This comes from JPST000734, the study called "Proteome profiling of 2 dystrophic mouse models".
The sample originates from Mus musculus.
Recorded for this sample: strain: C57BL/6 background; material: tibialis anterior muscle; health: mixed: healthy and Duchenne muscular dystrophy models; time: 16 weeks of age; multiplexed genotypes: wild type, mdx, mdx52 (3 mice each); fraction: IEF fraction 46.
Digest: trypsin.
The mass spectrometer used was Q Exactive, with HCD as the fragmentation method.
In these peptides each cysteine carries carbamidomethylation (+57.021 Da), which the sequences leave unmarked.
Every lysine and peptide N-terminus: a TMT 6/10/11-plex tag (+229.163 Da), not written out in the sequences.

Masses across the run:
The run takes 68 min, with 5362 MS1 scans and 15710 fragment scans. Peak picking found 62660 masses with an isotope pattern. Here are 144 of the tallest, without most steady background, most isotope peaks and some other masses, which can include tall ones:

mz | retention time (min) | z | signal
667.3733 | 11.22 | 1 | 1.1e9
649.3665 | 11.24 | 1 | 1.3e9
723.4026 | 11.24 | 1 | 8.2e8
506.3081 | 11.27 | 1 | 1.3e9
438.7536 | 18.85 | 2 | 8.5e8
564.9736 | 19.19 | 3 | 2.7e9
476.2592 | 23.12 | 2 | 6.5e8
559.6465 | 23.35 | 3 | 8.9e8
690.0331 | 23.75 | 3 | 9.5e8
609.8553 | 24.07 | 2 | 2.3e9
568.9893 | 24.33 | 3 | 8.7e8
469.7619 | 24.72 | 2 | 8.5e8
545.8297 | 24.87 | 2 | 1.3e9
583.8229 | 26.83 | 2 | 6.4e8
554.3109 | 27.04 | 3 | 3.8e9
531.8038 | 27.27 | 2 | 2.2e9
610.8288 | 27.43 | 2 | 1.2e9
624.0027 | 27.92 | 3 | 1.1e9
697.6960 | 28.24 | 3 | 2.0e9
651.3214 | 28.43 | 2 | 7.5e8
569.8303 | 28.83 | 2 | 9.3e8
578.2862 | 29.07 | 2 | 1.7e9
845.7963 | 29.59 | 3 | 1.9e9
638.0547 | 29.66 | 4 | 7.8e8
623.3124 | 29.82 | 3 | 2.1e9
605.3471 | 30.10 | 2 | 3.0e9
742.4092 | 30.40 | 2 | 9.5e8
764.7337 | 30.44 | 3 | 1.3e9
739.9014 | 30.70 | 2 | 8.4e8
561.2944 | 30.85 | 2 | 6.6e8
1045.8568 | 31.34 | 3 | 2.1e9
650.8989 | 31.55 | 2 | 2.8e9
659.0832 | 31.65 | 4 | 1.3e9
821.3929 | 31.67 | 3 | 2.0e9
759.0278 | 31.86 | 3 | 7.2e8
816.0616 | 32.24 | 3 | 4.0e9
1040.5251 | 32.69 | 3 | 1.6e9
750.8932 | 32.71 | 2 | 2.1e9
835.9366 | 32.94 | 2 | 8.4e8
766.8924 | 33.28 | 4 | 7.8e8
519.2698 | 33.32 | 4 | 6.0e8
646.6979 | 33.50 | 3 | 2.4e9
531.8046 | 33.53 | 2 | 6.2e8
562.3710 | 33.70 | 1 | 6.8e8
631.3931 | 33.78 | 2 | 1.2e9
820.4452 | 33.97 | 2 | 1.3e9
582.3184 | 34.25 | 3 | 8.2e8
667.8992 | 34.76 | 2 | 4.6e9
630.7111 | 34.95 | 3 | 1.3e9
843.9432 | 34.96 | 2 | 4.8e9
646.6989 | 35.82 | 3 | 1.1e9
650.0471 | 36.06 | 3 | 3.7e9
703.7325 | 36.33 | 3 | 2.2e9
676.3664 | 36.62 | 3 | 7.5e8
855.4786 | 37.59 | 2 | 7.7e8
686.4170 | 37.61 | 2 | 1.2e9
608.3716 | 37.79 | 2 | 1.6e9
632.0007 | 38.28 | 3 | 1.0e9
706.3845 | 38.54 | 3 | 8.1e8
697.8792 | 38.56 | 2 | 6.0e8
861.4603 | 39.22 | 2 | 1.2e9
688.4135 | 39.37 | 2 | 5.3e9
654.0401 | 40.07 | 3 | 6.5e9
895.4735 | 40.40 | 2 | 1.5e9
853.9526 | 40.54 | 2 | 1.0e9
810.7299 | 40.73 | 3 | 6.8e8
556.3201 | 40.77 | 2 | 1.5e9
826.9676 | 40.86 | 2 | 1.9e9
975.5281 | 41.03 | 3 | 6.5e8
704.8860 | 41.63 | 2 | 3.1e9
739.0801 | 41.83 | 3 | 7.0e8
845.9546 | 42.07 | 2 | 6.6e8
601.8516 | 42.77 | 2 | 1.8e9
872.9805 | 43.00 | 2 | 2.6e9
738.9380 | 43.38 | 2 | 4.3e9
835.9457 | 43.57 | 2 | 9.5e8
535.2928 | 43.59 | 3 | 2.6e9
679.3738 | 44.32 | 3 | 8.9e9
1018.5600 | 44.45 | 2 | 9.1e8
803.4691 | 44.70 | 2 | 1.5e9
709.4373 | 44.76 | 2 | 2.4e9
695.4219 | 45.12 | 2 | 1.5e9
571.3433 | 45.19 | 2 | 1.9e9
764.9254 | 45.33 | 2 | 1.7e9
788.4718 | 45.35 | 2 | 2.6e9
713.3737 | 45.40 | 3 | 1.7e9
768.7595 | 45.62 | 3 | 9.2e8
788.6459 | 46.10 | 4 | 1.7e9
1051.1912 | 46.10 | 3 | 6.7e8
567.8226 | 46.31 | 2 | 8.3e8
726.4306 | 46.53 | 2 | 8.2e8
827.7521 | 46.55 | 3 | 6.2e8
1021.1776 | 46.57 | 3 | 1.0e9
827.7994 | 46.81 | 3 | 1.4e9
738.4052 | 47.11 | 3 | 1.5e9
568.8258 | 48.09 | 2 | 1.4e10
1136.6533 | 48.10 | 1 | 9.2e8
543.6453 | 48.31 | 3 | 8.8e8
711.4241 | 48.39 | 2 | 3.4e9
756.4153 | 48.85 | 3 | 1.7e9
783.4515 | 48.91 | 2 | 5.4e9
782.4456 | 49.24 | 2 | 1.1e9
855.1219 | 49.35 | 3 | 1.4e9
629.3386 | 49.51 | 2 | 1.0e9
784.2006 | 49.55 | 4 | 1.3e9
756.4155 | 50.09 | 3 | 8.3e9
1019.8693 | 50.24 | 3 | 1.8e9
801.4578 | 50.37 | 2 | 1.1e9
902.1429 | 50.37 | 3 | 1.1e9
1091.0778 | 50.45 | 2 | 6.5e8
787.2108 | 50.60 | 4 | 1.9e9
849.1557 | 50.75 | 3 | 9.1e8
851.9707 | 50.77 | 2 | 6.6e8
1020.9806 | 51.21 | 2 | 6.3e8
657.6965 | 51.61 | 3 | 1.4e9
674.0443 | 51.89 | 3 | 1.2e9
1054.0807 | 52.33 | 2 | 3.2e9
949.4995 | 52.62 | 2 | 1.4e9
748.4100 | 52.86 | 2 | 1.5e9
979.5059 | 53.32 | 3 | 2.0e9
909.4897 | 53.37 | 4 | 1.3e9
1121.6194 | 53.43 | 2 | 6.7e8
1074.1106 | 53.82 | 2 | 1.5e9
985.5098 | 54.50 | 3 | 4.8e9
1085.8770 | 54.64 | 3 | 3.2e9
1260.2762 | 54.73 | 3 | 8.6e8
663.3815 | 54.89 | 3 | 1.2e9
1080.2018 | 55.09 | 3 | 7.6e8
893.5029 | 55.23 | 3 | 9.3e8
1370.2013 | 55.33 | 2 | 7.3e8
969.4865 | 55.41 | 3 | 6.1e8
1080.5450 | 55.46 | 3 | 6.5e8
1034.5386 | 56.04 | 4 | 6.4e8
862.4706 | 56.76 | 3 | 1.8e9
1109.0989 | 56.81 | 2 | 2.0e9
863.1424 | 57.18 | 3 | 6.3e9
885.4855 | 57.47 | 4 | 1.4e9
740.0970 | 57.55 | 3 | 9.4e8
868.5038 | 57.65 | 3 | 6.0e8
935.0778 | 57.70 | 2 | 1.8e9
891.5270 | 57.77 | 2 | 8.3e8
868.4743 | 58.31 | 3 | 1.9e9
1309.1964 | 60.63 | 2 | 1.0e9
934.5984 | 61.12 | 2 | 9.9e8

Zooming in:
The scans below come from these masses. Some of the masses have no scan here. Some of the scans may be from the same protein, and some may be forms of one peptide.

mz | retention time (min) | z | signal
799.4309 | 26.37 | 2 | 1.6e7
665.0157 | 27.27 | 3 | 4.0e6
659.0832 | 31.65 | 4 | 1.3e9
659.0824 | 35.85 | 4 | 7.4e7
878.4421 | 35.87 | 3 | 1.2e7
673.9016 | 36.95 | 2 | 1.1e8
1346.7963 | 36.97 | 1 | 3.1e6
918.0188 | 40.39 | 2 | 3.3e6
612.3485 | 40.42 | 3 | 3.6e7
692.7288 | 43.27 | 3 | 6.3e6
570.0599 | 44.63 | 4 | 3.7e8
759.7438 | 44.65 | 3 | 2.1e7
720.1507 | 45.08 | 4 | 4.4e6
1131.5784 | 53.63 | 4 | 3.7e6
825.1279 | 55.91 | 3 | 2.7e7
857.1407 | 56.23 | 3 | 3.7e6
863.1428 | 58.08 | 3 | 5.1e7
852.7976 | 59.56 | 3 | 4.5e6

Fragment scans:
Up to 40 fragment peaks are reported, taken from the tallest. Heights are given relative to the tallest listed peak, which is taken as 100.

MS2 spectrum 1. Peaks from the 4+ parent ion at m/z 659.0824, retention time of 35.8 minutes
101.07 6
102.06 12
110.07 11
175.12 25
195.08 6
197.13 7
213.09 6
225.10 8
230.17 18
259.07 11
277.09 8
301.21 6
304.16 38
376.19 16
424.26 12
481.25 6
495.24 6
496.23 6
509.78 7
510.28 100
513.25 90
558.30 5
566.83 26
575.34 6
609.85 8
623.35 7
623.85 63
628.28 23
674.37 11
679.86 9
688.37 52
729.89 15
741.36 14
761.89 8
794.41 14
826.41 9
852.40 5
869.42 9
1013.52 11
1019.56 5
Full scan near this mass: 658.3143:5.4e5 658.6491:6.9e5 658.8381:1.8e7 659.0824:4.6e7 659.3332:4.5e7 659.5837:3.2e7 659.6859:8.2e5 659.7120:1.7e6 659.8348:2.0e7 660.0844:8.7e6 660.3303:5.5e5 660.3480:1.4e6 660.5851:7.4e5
Proposed sequence: KMEGDLNEM(ox)EIQLN(deam)HSNR, probability 0.99
Peak assignments:
101.07 6 imm(Q)
102.06 12 imm(E)
110.07 11 imm(H)
175.12 25 y1
195.08 6 unknown
197.13 7 unknown
213.09 6 unknown
225.10 8 int. HS
230.17 18 tag ion
259.07 11 int. EM(ox)-H2O
277.09 8 int. EM(ox)
301.21 6 unknown
304.16 38 unknown
376.19 16 y3
424.26 12 b3 2+
481.25 6 unknown
495.24 6 y4-H2O
496.23 6 y4-NH3
509.78 7 unknown
510.28 100 b5 2+
513.25 90 y4
558.30 5 unknown
566.83 26 b6 2+
575.34 6 unknown
609.85 8 unknown
623.35 7 unknown
623.85 63 b7 2+
628.28 23 y5
674.37 11 unknown
679.86 9 b8-NH3 2+
688.37 52 b8 2+
729.89 15 unknown
741.36 14 y6
761.89 8 b9 2+
794.41 14 unknown
826.41 9 b10 2+
852.40 5 y7-NH3
869.42 9 y7
1013.52 11 unknown
1019.56 5 b5

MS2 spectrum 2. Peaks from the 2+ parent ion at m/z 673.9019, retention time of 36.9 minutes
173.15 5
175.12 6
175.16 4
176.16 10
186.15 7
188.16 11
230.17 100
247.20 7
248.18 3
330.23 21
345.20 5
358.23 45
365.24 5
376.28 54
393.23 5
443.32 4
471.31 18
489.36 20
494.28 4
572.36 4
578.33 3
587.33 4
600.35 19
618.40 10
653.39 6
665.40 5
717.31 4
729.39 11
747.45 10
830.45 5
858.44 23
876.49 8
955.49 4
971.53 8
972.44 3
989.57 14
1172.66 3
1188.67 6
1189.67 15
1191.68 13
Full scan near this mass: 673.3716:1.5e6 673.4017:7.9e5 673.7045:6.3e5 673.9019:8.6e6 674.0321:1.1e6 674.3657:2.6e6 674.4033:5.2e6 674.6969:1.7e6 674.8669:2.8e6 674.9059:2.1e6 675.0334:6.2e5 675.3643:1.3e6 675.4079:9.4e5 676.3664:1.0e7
Proposed sequence: QLEEEIK, probability 0.98
Peak assignments:
173.15 5 unknown
175.12 6 unknown
175.16 4 unknown
176.16 10 unknown
186.15 7 unknown
188.16 11 unknown
230.17 100 tag ion
247.20 7 unknown
248.18 3 unknown
330.23 21 a1
345.20 5 unknown
358.23 45 b1
365.24 5 unknown
376.28 54 y1
393.23 5 unknown
443.32 4 a2
471.31 18 b2
489.36 20 y2
494.28 4 unknown
572.36 4 a3
578.33 3 unknown
587.33 4 unknown
600.35 19 b3
618.40 10 y3
653.39 6 unknown
665.40 5 unknown
717.31 4 unknown
729.39 11 b4
747.45 10 y4
830.45 5 a5
858.44 23 b5
876.49 8 y5
955.49 4 unknown
971.53 8 b6
972.44 3 unknown
989.57 14 y6
1172.66 3 unknown
1188.67 6 unknown
1189.67 15 unknown
1191.68 13 unknown

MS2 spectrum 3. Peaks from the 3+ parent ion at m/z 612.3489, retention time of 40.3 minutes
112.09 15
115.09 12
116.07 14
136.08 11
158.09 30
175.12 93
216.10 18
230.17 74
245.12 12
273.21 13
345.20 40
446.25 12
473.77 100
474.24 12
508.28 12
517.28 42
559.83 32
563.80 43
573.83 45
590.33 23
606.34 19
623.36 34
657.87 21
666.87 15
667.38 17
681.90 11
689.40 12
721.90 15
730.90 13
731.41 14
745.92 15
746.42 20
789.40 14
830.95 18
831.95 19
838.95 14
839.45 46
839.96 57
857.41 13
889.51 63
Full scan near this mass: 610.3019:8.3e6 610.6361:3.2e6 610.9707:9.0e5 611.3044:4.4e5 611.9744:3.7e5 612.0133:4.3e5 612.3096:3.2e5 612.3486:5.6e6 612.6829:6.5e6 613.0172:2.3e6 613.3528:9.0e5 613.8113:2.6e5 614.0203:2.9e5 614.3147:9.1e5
Proposed sequence: DEKDSLVSQLSR, probability 0.99
Peak assignments:
112.09 15 imm(R-NH3)
115.09 12 unknown
116.07 14 unknown
136.08 11 unknown
158.09 30 y1-NH3
175.12 93 y1
216.10 18 int. SQ
230.17 74 tag ion
245.12 12 y2-NH3
273.21 13 unknown
345.20 40 b1
446.25 12 a2
473.77 100 b4 2+
474.24 12 b2
508.28 12 b5-H2O 2+
517.28 42 b5 2+
559.83 32 unknown
563.80 43 unknown
573.83 45 b6 2+
590.33 23 y5
606.34 19 precursor-H2O 3+
623.36 34 b7 2+
657.87 21 b8-H2O 2+
666.87 15 b8 2+
667.38 17 b8 2+ isotope
681.90 11 unknown
689.40 12 y6
721.90 15 b9-H2O 2+
730.90 13 b9 2+
731.41 14 b9 2+ isotope
745.92 15 y11 2+
746.42 20 y11 2+ isotope
789.40 14 unknown
830.95 18 unknown
831.95 19 unknown
838.95 14 unknown
839.45 46 unknown
839.96 57 unknown
857.41 13 unknown
889.51 63 y8

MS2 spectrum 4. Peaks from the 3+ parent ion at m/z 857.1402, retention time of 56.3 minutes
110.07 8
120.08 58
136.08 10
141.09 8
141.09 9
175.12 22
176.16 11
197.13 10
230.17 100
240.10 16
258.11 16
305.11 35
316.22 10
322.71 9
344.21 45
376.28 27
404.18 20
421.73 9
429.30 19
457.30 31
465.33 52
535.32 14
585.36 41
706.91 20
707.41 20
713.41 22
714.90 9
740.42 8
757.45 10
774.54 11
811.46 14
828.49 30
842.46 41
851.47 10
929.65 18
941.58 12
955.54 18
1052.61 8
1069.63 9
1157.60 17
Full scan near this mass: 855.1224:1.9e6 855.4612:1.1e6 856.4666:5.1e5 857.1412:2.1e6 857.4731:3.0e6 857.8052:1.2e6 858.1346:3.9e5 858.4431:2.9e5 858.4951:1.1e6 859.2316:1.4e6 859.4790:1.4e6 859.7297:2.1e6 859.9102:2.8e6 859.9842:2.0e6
Proposed sequence: NLQQEISDLTEQIAE(-h2o)GGKR, probability 0.85; alternatively something unlisted, probability 0.15
Peak assignments:
110.07 8 unknown
120.08 58 unknown
136.08 10 unknown
141.09 8 unknown
141.09 9 unknown
175.12 22 y1
176.16 11 unknown
197.13 10 unknown
230.17 100 tag ion
240.10 16 int. AE(-h2o)G
258.11 16 int. QE
305.11 35 unknown
316.22 10 a1
322.71 9 unknown
344.21 45 b1
376.28 27 unknown
404.18 20 unknown
421.73 9 unknown
429.30 19 a2
457.30 31 b2
465.33 52 unknown
535.32 14 y8 2+
585.36 41 b3
706.91 20 y11 2+
707.41 20 y11 2+ isotope
713.41 22 b4
714.90 9 unknown
740.42 8 y5-NH3
757.45 10 y5
774.54 11 unknown
811.46 14 y6-NH3
828.49 30 y6
842.46 41 b5
851.47 10 precursor-NH3 3+
929.65 18 unknown
941.58 12 y7
955.54 18 b6
1052.61 8 y8-NH3
1069.63 9 y8
1157.60 17 b8

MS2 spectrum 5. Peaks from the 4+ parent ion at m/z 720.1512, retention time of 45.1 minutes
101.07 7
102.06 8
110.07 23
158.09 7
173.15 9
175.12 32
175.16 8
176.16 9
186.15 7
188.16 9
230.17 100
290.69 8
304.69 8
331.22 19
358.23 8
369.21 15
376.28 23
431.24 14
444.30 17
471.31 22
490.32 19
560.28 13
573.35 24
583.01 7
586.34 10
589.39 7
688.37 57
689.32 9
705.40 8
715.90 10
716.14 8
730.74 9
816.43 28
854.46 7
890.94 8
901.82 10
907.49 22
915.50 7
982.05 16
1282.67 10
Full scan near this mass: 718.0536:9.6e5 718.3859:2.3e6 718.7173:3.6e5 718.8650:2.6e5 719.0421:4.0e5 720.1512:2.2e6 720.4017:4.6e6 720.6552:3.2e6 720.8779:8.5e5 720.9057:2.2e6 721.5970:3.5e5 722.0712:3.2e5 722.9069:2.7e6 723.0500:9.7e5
Proposed sequence: TLEDQVSELKTKEEEQQR, probability 0.98
Peak assignments:
101.07 7 imm(Q)
102.06 8 imm(E)
110.07 23 unknown
158.09 7 y1-NH3
173.15 9 unknown
175.12 32 y1
175.16 8 unknown
176.16 9 unknown
186.15 7 unknown
188.16 9 unknown
230.17 100 tag ion
290.69 8 unknown
304.69 8 unknown
331.22 19 b1
358.23 8 unknown
369.21 15 unknown
376.28 23 unknown
431.24 14 y3
444.30 17 b2
471.31 22 unknown
490.32 19 unknown
560.28 13 y4
573.35 24 b3
583.01 7 y10 3+
586.34 10 unknown
589.39 7 unknown
688.37 57 b4
689.32 9 y5
705.40 8 unknown
715.90 10 precursor-NH3 4+
716.14 8 precursor-NH3 4+ isotope
730.74 9 y14 3+
816.43 28 b5
854.46 7 unknown
890.94 8 unknown
901.82 10 b17 3+
907.49 22 unknown
915.50 7 b6
982.05 16 y12 2+
1282.67 10 unknown

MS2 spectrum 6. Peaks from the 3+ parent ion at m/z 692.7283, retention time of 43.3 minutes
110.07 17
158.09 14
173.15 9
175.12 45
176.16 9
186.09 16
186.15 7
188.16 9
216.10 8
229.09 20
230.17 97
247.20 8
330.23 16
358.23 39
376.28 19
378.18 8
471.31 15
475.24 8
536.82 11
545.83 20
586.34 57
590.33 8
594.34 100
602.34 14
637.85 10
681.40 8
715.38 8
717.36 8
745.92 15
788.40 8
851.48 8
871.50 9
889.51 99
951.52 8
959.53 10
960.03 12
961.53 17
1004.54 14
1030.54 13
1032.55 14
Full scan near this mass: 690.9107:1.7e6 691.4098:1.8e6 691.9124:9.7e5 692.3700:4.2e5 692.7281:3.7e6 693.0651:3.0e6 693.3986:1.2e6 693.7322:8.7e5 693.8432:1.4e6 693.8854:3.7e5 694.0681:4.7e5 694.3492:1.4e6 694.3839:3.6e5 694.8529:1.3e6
Against scan 3, the neutral mass is about 241.14 Da heavier. The peaks in common include that scan's y1, y5, y8 and y11 2+. Shifted by that mass, divided by the ion's charge: that scan's b1 to 586.34 (b3 here), b2 to 715.38 (b4 here), b4 2+ to 594.34 (b6 2+ here), b5 2+ to 637.85 (b7 2+ here), b9 2+ to 851.48 (b11 2+ here).
Proposed sequence: QLDEKDSLVSQLSR, probability 0.99
Peak assignments:
110.07 17 unknown
158.09 14 y1-NH3
173.15 9 unknown
175.12 45 y1
176.16 9 unknown
186.09 16 unknown
186.15 7 unknown
188.16 9 unknown
216.10 8 int. SQ
229.09 20 unknown
230.17 97 tag ion
247.20 8 unknown
330.23 16 a1
358.23 39 b1
376.28 19 unknown
378.18 8 unknown
471.31 15 b2
475.24 8 unknown
536.82 11 b5 2+
545.83 20 unknown
586.34 57 b3
590.33 8 y5
594.34 100 b6 2+
602.34 14 int. DEK
637.85 10 b7 2+
681.40 8 y10 2+
715.38 8 b4
717.36 8 int. DEKD
745.92 15 y11 2+
788.40 8 unknown
851.48 8 b11 2+
871.50 9 y8-H2O
889.51 99 y8
951.52 8 unknown
959.53 10 unknown
960.03 12 unknown
961.53 17 unknown
1004.54 14 y9
1030.54 13 unknown
1032.55 14 unknown

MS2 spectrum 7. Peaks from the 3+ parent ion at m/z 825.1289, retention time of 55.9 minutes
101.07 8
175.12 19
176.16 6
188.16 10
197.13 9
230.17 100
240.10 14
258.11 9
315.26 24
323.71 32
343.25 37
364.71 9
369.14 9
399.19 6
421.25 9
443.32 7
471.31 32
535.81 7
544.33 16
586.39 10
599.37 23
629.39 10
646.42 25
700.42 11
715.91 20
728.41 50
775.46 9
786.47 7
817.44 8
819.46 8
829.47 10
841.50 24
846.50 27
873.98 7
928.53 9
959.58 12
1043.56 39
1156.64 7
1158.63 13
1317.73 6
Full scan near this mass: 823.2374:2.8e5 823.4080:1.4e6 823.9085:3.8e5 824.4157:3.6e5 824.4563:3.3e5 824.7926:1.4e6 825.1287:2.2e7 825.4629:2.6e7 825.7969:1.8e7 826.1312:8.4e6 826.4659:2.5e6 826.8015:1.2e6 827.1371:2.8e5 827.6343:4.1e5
Proposed sequence: LQQEISDLTEQIAEGGKR, probability 0.99
Peak assignments:
101.07 8 imm(Q)
175.12 19 y1
176.16 6 unknown
188.16 10 unknown
197.13 9 unknown
230.17 100 tag ion
240.10 14 int. QE-H2O
258.11 9 int. QE
315.26 24 a1
323.71 32 y4 2+
343.25 37 b1
364.71 9 unknown
369.14 9 unknown
399.19 6 unknown
421.25 9 unknown
443.32 7 a2
471.31 32 b2
535.81 7 y8-NH3 2+
544.33 16 y8 2+
586.39 10 unknown
599.37 23 b3
629.39 10 y4-NH3
646.42 25 y4
700.42 11 a4
715.91 20 y11 2+
728.41 50 b4
775.46 9 y5
786.47 7 unknown
817.44 8 unknown
819.46 8 precursor-NH3 3+
829.47 10 y6-NH3
841.50 24 b5
846.50 27 y6
873.98 7 unknown
928.53 9 b6
959.58 12 y7
1043.56 39 b7
1156.64 7 b8
1158.63 13 unknown
1317.73 6 y10

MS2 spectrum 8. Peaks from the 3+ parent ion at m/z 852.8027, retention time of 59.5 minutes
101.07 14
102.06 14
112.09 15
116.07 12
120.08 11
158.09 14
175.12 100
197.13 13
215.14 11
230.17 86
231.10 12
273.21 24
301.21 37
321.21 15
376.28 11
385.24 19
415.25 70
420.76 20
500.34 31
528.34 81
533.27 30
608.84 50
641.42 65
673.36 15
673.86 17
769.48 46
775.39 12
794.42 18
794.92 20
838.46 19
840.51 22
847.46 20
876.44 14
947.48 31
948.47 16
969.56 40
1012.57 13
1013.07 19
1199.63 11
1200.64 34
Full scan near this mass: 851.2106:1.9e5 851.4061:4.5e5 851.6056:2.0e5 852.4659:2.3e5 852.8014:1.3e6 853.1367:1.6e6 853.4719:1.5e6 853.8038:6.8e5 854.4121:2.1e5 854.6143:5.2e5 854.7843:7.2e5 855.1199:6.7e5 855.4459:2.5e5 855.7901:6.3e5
Proposed sequence: ANLLQAEIEELRATLEQTER, probability 0.99
Peak assignments:
101.07 14 imm(Q)
102.06 14 imm(E)
112.09 15 imm(R-NH3)
116.07 12 unknown
120.08 11 unknown
158.09 14 y1-NH3
175.12 100 y1
197.13 13 int. TL-H2O
215.14 11 int. TL
230.17 86 tag ion
231.10 12 int. TE
273.21 24 a1
301.21 37 b1
321.21 15 unknown
376.28 11 unknown
385.24 19 unknown
415.25 70 b2
420.76 20 unknown
500.34 31 a3
528.34 81 b3
533.27 30 y4
608.84 50 y10 2+
641.42 65 b4
673.36 15 y11 2+
673.86 17 y11 2+ isotope
769.48 46 b5
775.39 12 y6
794.42 18 y13 2+
794.92 20 y13 2+ isotope
838.46 19 unknown
840.51 22 b6
847.46 20 unknown
876.44 14 y7
947.48 31 y8
948.47 16 unknown
969.56 40 b7
1012.57 13 b16 2+
1013.07 19 b16 2+ isotope
1199.63 11 y10-NH3
1200.64 34 unknown

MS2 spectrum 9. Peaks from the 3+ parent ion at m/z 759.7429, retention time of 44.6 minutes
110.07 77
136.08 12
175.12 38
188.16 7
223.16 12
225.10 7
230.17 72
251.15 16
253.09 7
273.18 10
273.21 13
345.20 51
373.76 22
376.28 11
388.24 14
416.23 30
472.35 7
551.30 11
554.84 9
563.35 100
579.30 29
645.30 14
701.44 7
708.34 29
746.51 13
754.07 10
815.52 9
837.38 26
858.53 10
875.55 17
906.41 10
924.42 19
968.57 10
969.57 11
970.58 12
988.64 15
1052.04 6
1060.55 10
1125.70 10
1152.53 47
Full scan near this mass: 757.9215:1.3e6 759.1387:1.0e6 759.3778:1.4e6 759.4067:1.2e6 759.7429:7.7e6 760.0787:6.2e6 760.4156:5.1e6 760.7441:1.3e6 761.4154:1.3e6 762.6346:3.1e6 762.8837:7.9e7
Proposed sequence: N(deam)AYEESLDHLETLKR, probability 0.99
Peak assignments:
110.07 77 imm(H)
136.08 12 imm(Y)
175.12 38 y1
188.16 7 unknown
223.16 12 int. HL-CO
225.10 7 int. DH-CO
230.17 72 tag ion
251.15 16 int. HL
253.09 7 int. DH
273.18 10 unknown
273.21 13 unknown
345.20 51 b1
373.76 22 y4 2+
376.28 11 unknown
388.24 14 a2
416.23 30 b2
472.35 7 unknown
551.30 11 a3
554.84 9 y7-NH3 2+
563.35 100 y7 2+
579.30 29 b3
645.30 14 b9 2+
701.44 7 int. ETLK
708.34 29 b4
746.51 13 y4
754.07 10 precursor-NH3 3+
815.52 9 unknown
837.38 26 b5
858.53 10 y5-NH3
875.55 17 y5
906.41 10 b6-H2O
924.42 19 b6
968.57 10 unknown
969.57 11 unknown
970.58 12 unknown
988.64 15 y6
1052.04 6 unknown
1060.55 10 unknown
1125.70 10 y7
1152.53 47 b8

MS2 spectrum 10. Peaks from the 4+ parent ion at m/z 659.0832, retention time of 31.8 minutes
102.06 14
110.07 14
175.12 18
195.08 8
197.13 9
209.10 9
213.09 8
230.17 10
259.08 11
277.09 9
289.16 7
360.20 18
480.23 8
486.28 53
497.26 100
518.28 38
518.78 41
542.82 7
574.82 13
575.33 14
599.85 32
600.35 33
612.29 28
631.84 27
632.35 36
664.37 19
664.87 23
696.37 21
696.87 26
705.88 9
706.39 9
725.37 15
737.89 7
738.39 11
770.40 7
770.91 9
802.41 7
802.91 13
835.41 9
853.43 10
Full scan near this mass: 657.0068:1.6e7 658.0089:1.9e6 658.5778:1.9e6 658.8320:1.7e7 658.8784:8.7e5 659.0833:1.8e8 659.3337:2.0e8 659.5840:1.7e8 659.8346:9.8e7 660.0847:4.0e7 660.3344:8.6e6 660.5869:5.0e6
Proposed sequence: KM(ox)EGDLNEMEIQLN(deam)HSNR, probability 0.40; alternatively KM(ox)EGDLNEMEIQ(deam)LNHSNR, probability 0.15; alternatively KM(ox)EGDLN(deam)EMEIQLNHSNR, probability 0.10; alternatively KM(ox)EGDLNEMEIQLNHSN(deam)R, probability 0.10; alternatively something unlisted, probability 0.25
Peak assignments, taking the likeliest candidate:
102.06 14 imm(E)
110.07 14 imm(H)
175.12 18 y1
195.08 8 unknown
197.13 9 unknown
209.10 9 unknown
213.09 8 unknown
230.17 10 tag ion
259.08 11 unknown
277.09 9 unknown
289.16 7 y2
360.20 18 unknown
480.23 8 unknown
486.28 53 unknown
497.26 100 unknown
518.28 38 b5 2+
518.78 41 b5 2+ isotope
542.82 7 unknown
574.82 13 b6 2+
575.33 14 b6 2+ isotope
599.85 32 unknown
600.35 33 unknown
612.29 28 unknown
631.84 27 b7 2+
632.35 36 b7 2+ isotope
664.37 19 unknown
664.87 23 unknown
696.37 21 b8 2+
696.87 26 b8 2+ isotope
705.88 9 unknown
706.39 9 unknown
725.37 15 unknown
737.89 7 unknown
738.39 11 unknown
770.40 7 unknown
770.91 9 unknown
802.41 7 unknown
802.91 13 unknown
835.41 9 unknown
853.43 10 unknown

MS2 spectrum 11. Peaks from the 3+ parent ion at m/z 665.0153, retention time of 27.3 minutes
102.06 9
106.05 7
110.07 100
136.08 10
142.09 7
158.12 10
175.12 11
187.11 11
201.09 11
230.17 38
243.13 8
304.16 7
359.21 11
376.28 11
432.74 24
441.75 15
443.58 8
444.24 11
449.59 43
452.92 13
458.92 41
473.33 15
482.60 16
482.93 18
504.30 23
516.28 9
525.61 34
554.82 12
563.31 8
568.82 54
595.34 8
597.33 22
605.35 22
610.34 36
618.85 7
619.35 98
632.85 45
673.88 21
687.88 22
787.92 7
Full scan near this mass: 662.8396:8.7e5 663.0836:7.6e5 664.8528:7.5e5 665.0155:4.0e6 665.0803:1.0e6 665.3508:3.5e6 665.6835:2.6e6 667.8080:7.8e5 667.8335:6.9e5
Proposed sequence: QKYEETHAELEAS, probability 0.98
Peak assignments:
102.06 9 imm(E)
106.05 7 y1
110.07 100 imm(H)
136.08 10 imm(Y)
142.09 7 unknown
158.12 10 unknown
175.12 11 unknown
187.11 11 unknown
201.09 11 int. AE
230.17 38 tag ion
243.13 8 int. EL
304.16 7 unknown
359.21 11 unknown
376.28 11 unknown
432.74 24 unknown
441.75 15 unknown
443.58 8 unknown
444.24 11 unknown
449.59 43 unknown
452.92 13 unknown
458.92 41 unknown
473.33 15 unknown
482.60 16 unknown
482.93 18 unknown
504.30 23 b4 2+
516.28 9 unknown
525.61 34 unknown
554.82 12 unknown
563.31 8 unknown
568.82 54 b5 2+
595.34 8 unknown
597.33 22 unknown
605.35 22 unknown
610.34 36 b6-H2O 2+
618.85 7 unknown
619.35 98 b6 2+
632.85 45 unknown
673.88 21 unknown
687.88 22 b7 2+
787.92 7 b9 2+

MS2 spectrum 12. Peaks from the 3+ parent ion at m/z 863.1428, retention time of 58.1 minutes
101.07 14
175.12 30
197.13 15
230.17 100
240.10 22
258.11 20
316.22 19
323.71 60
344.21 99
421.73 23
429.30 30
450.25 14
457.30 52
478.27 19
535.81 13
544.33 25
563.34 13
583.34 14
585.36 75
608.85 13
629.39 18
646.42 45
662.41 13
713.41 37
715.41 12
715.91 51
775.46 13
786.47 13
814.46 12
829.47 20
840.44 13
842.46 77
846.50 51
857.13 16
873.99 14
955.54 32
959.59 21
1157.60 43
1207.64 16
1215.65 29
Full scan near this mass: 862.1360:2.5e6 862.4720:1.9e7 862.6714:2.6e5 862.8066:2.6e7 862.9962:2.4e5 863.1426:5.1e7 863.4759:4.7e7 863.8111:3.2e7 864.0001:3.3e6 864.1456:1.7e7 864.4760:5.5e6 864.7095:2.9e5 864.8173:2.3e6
Compared with scan 4, the neutral mass is about 18.01 Da heavier. The peaks in common include that scan's b1, b2, b3, b4, b5, b6, b8 and y1. Shifted by that mass, divided by the ion's charge: that scan's y5 to 775.46, y6 to 846.50, y7 to 959.59, y8 2+ to 544.33, y11 2+ to 715.91.
Proposed sequence: NLQQEISDLTEQIAEGGKR, probability 0.99
Peak assignments:
101.07 14 imm(Q)
175.12 30 y1
197.13 15 unknown
230.17 100 tag ion
240.10 22 int. QE-H2O
258.11 20 int. QE
316.22 19 a1
323.71 60 y4 2+
344.21 99 b1
421.73 23 unknown
429.30 30 a2
450.25 14 unknown
457.30 52 b2
478.27 19 unknown
535.81 13 y8-NH3 2+
544.33 25 y8 2+
563.34 13 unknown
583.34 14 unknown
585.36 75 b3
608.85 13 y9 2+
629.39 18 y4-NH3
646.42 45 y4
662.41 13 unknown
713.41 37 b4
715.41 12 unknown
715.91 51 y11 2+
775.46 13 y5
786.47 13 unknown
814.46 12 a5
829.47 20 y6-NH3
840.44 13 unknown
842.46 77 b5
846.50 51 y6
857.13 16 precursor-H2O 3+
873.99 14 unknown
955.54 32 b6
959.59 21 y7
1157.60 43 b8
1207.64 16 unknown
1215.65 29 unknown

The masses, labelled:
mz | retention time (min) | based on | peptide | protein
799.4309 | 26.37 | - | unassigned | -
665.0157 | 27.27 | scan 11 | QKYEETHAELEAS | Myh1 (or a close relative)
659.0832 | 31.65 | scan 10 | KM(ox)EGDLNEMEIQLN(deam)HSNR (only a guess) | Myh1 (or a close relative), if the peptide is right
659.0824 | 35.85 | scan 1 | KMEGDLNEM(ox)EIQLN(deam)HSNR | Myh1 (or a close relative)
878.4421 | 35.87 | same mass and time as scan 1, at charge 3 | KMEGDLNEM(ox)EIQLN(deam)HSNR | Myh1 (or a close relative)
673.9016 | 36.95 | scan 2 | QLEEEIK | Myh1 (or a close relative)
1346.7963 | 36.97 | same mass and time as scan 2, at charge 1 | QLEEEIK | Myh1 (or a close relative)
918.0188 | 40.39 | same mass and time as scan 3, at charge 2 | DEKDSLVSQLSR | Myh1
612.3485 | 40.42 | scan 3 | DEKDSLVSQLSR | Myh1
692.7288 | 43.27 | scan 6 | QLDEKDSLVSQLSR | Myh1
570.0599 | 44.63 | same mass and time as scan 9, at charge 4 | N(deam)AYEESLDHLETLKR | Myh1
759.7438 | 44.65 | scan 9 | N(deam)AYEESLDHLETLKR | Myh1
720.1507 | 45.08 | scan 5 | TLEDQVSELKTKEEEQQR | Myh1
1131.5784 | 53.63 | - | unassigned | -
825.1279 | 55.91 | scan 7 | LQQEISDLTEQIAEGGKR | Myh1 (or a close relative)
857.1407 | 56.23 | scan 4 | NLQQEISDLTEQIAE(-h2o)GGKR | Myh1 (or a close relative)
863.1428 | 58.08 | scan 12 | NLQQEISDLTEQIAEGGKR | Myh1 (or a close relative)
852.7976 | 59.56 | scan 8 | ANLLQAEIEELRATLEQTER | Myh1 (or a close relative)

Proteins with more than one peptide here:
- Scans 1, 2, 3, 4, 5, 6, 7, 8, 9, 11 and 12: 10 peptides of Myosin-1 (Myh1, Q5SX40). These scans cover residues 1258-1275, 1297-1310, 1325-1331, 1465-1477, 1493-1507, 1511-1529, 1624-1641 and 1685-1704 of its 1942 residues. 6 of the peptides could also come from a close relative. Scan 10 may belong here too.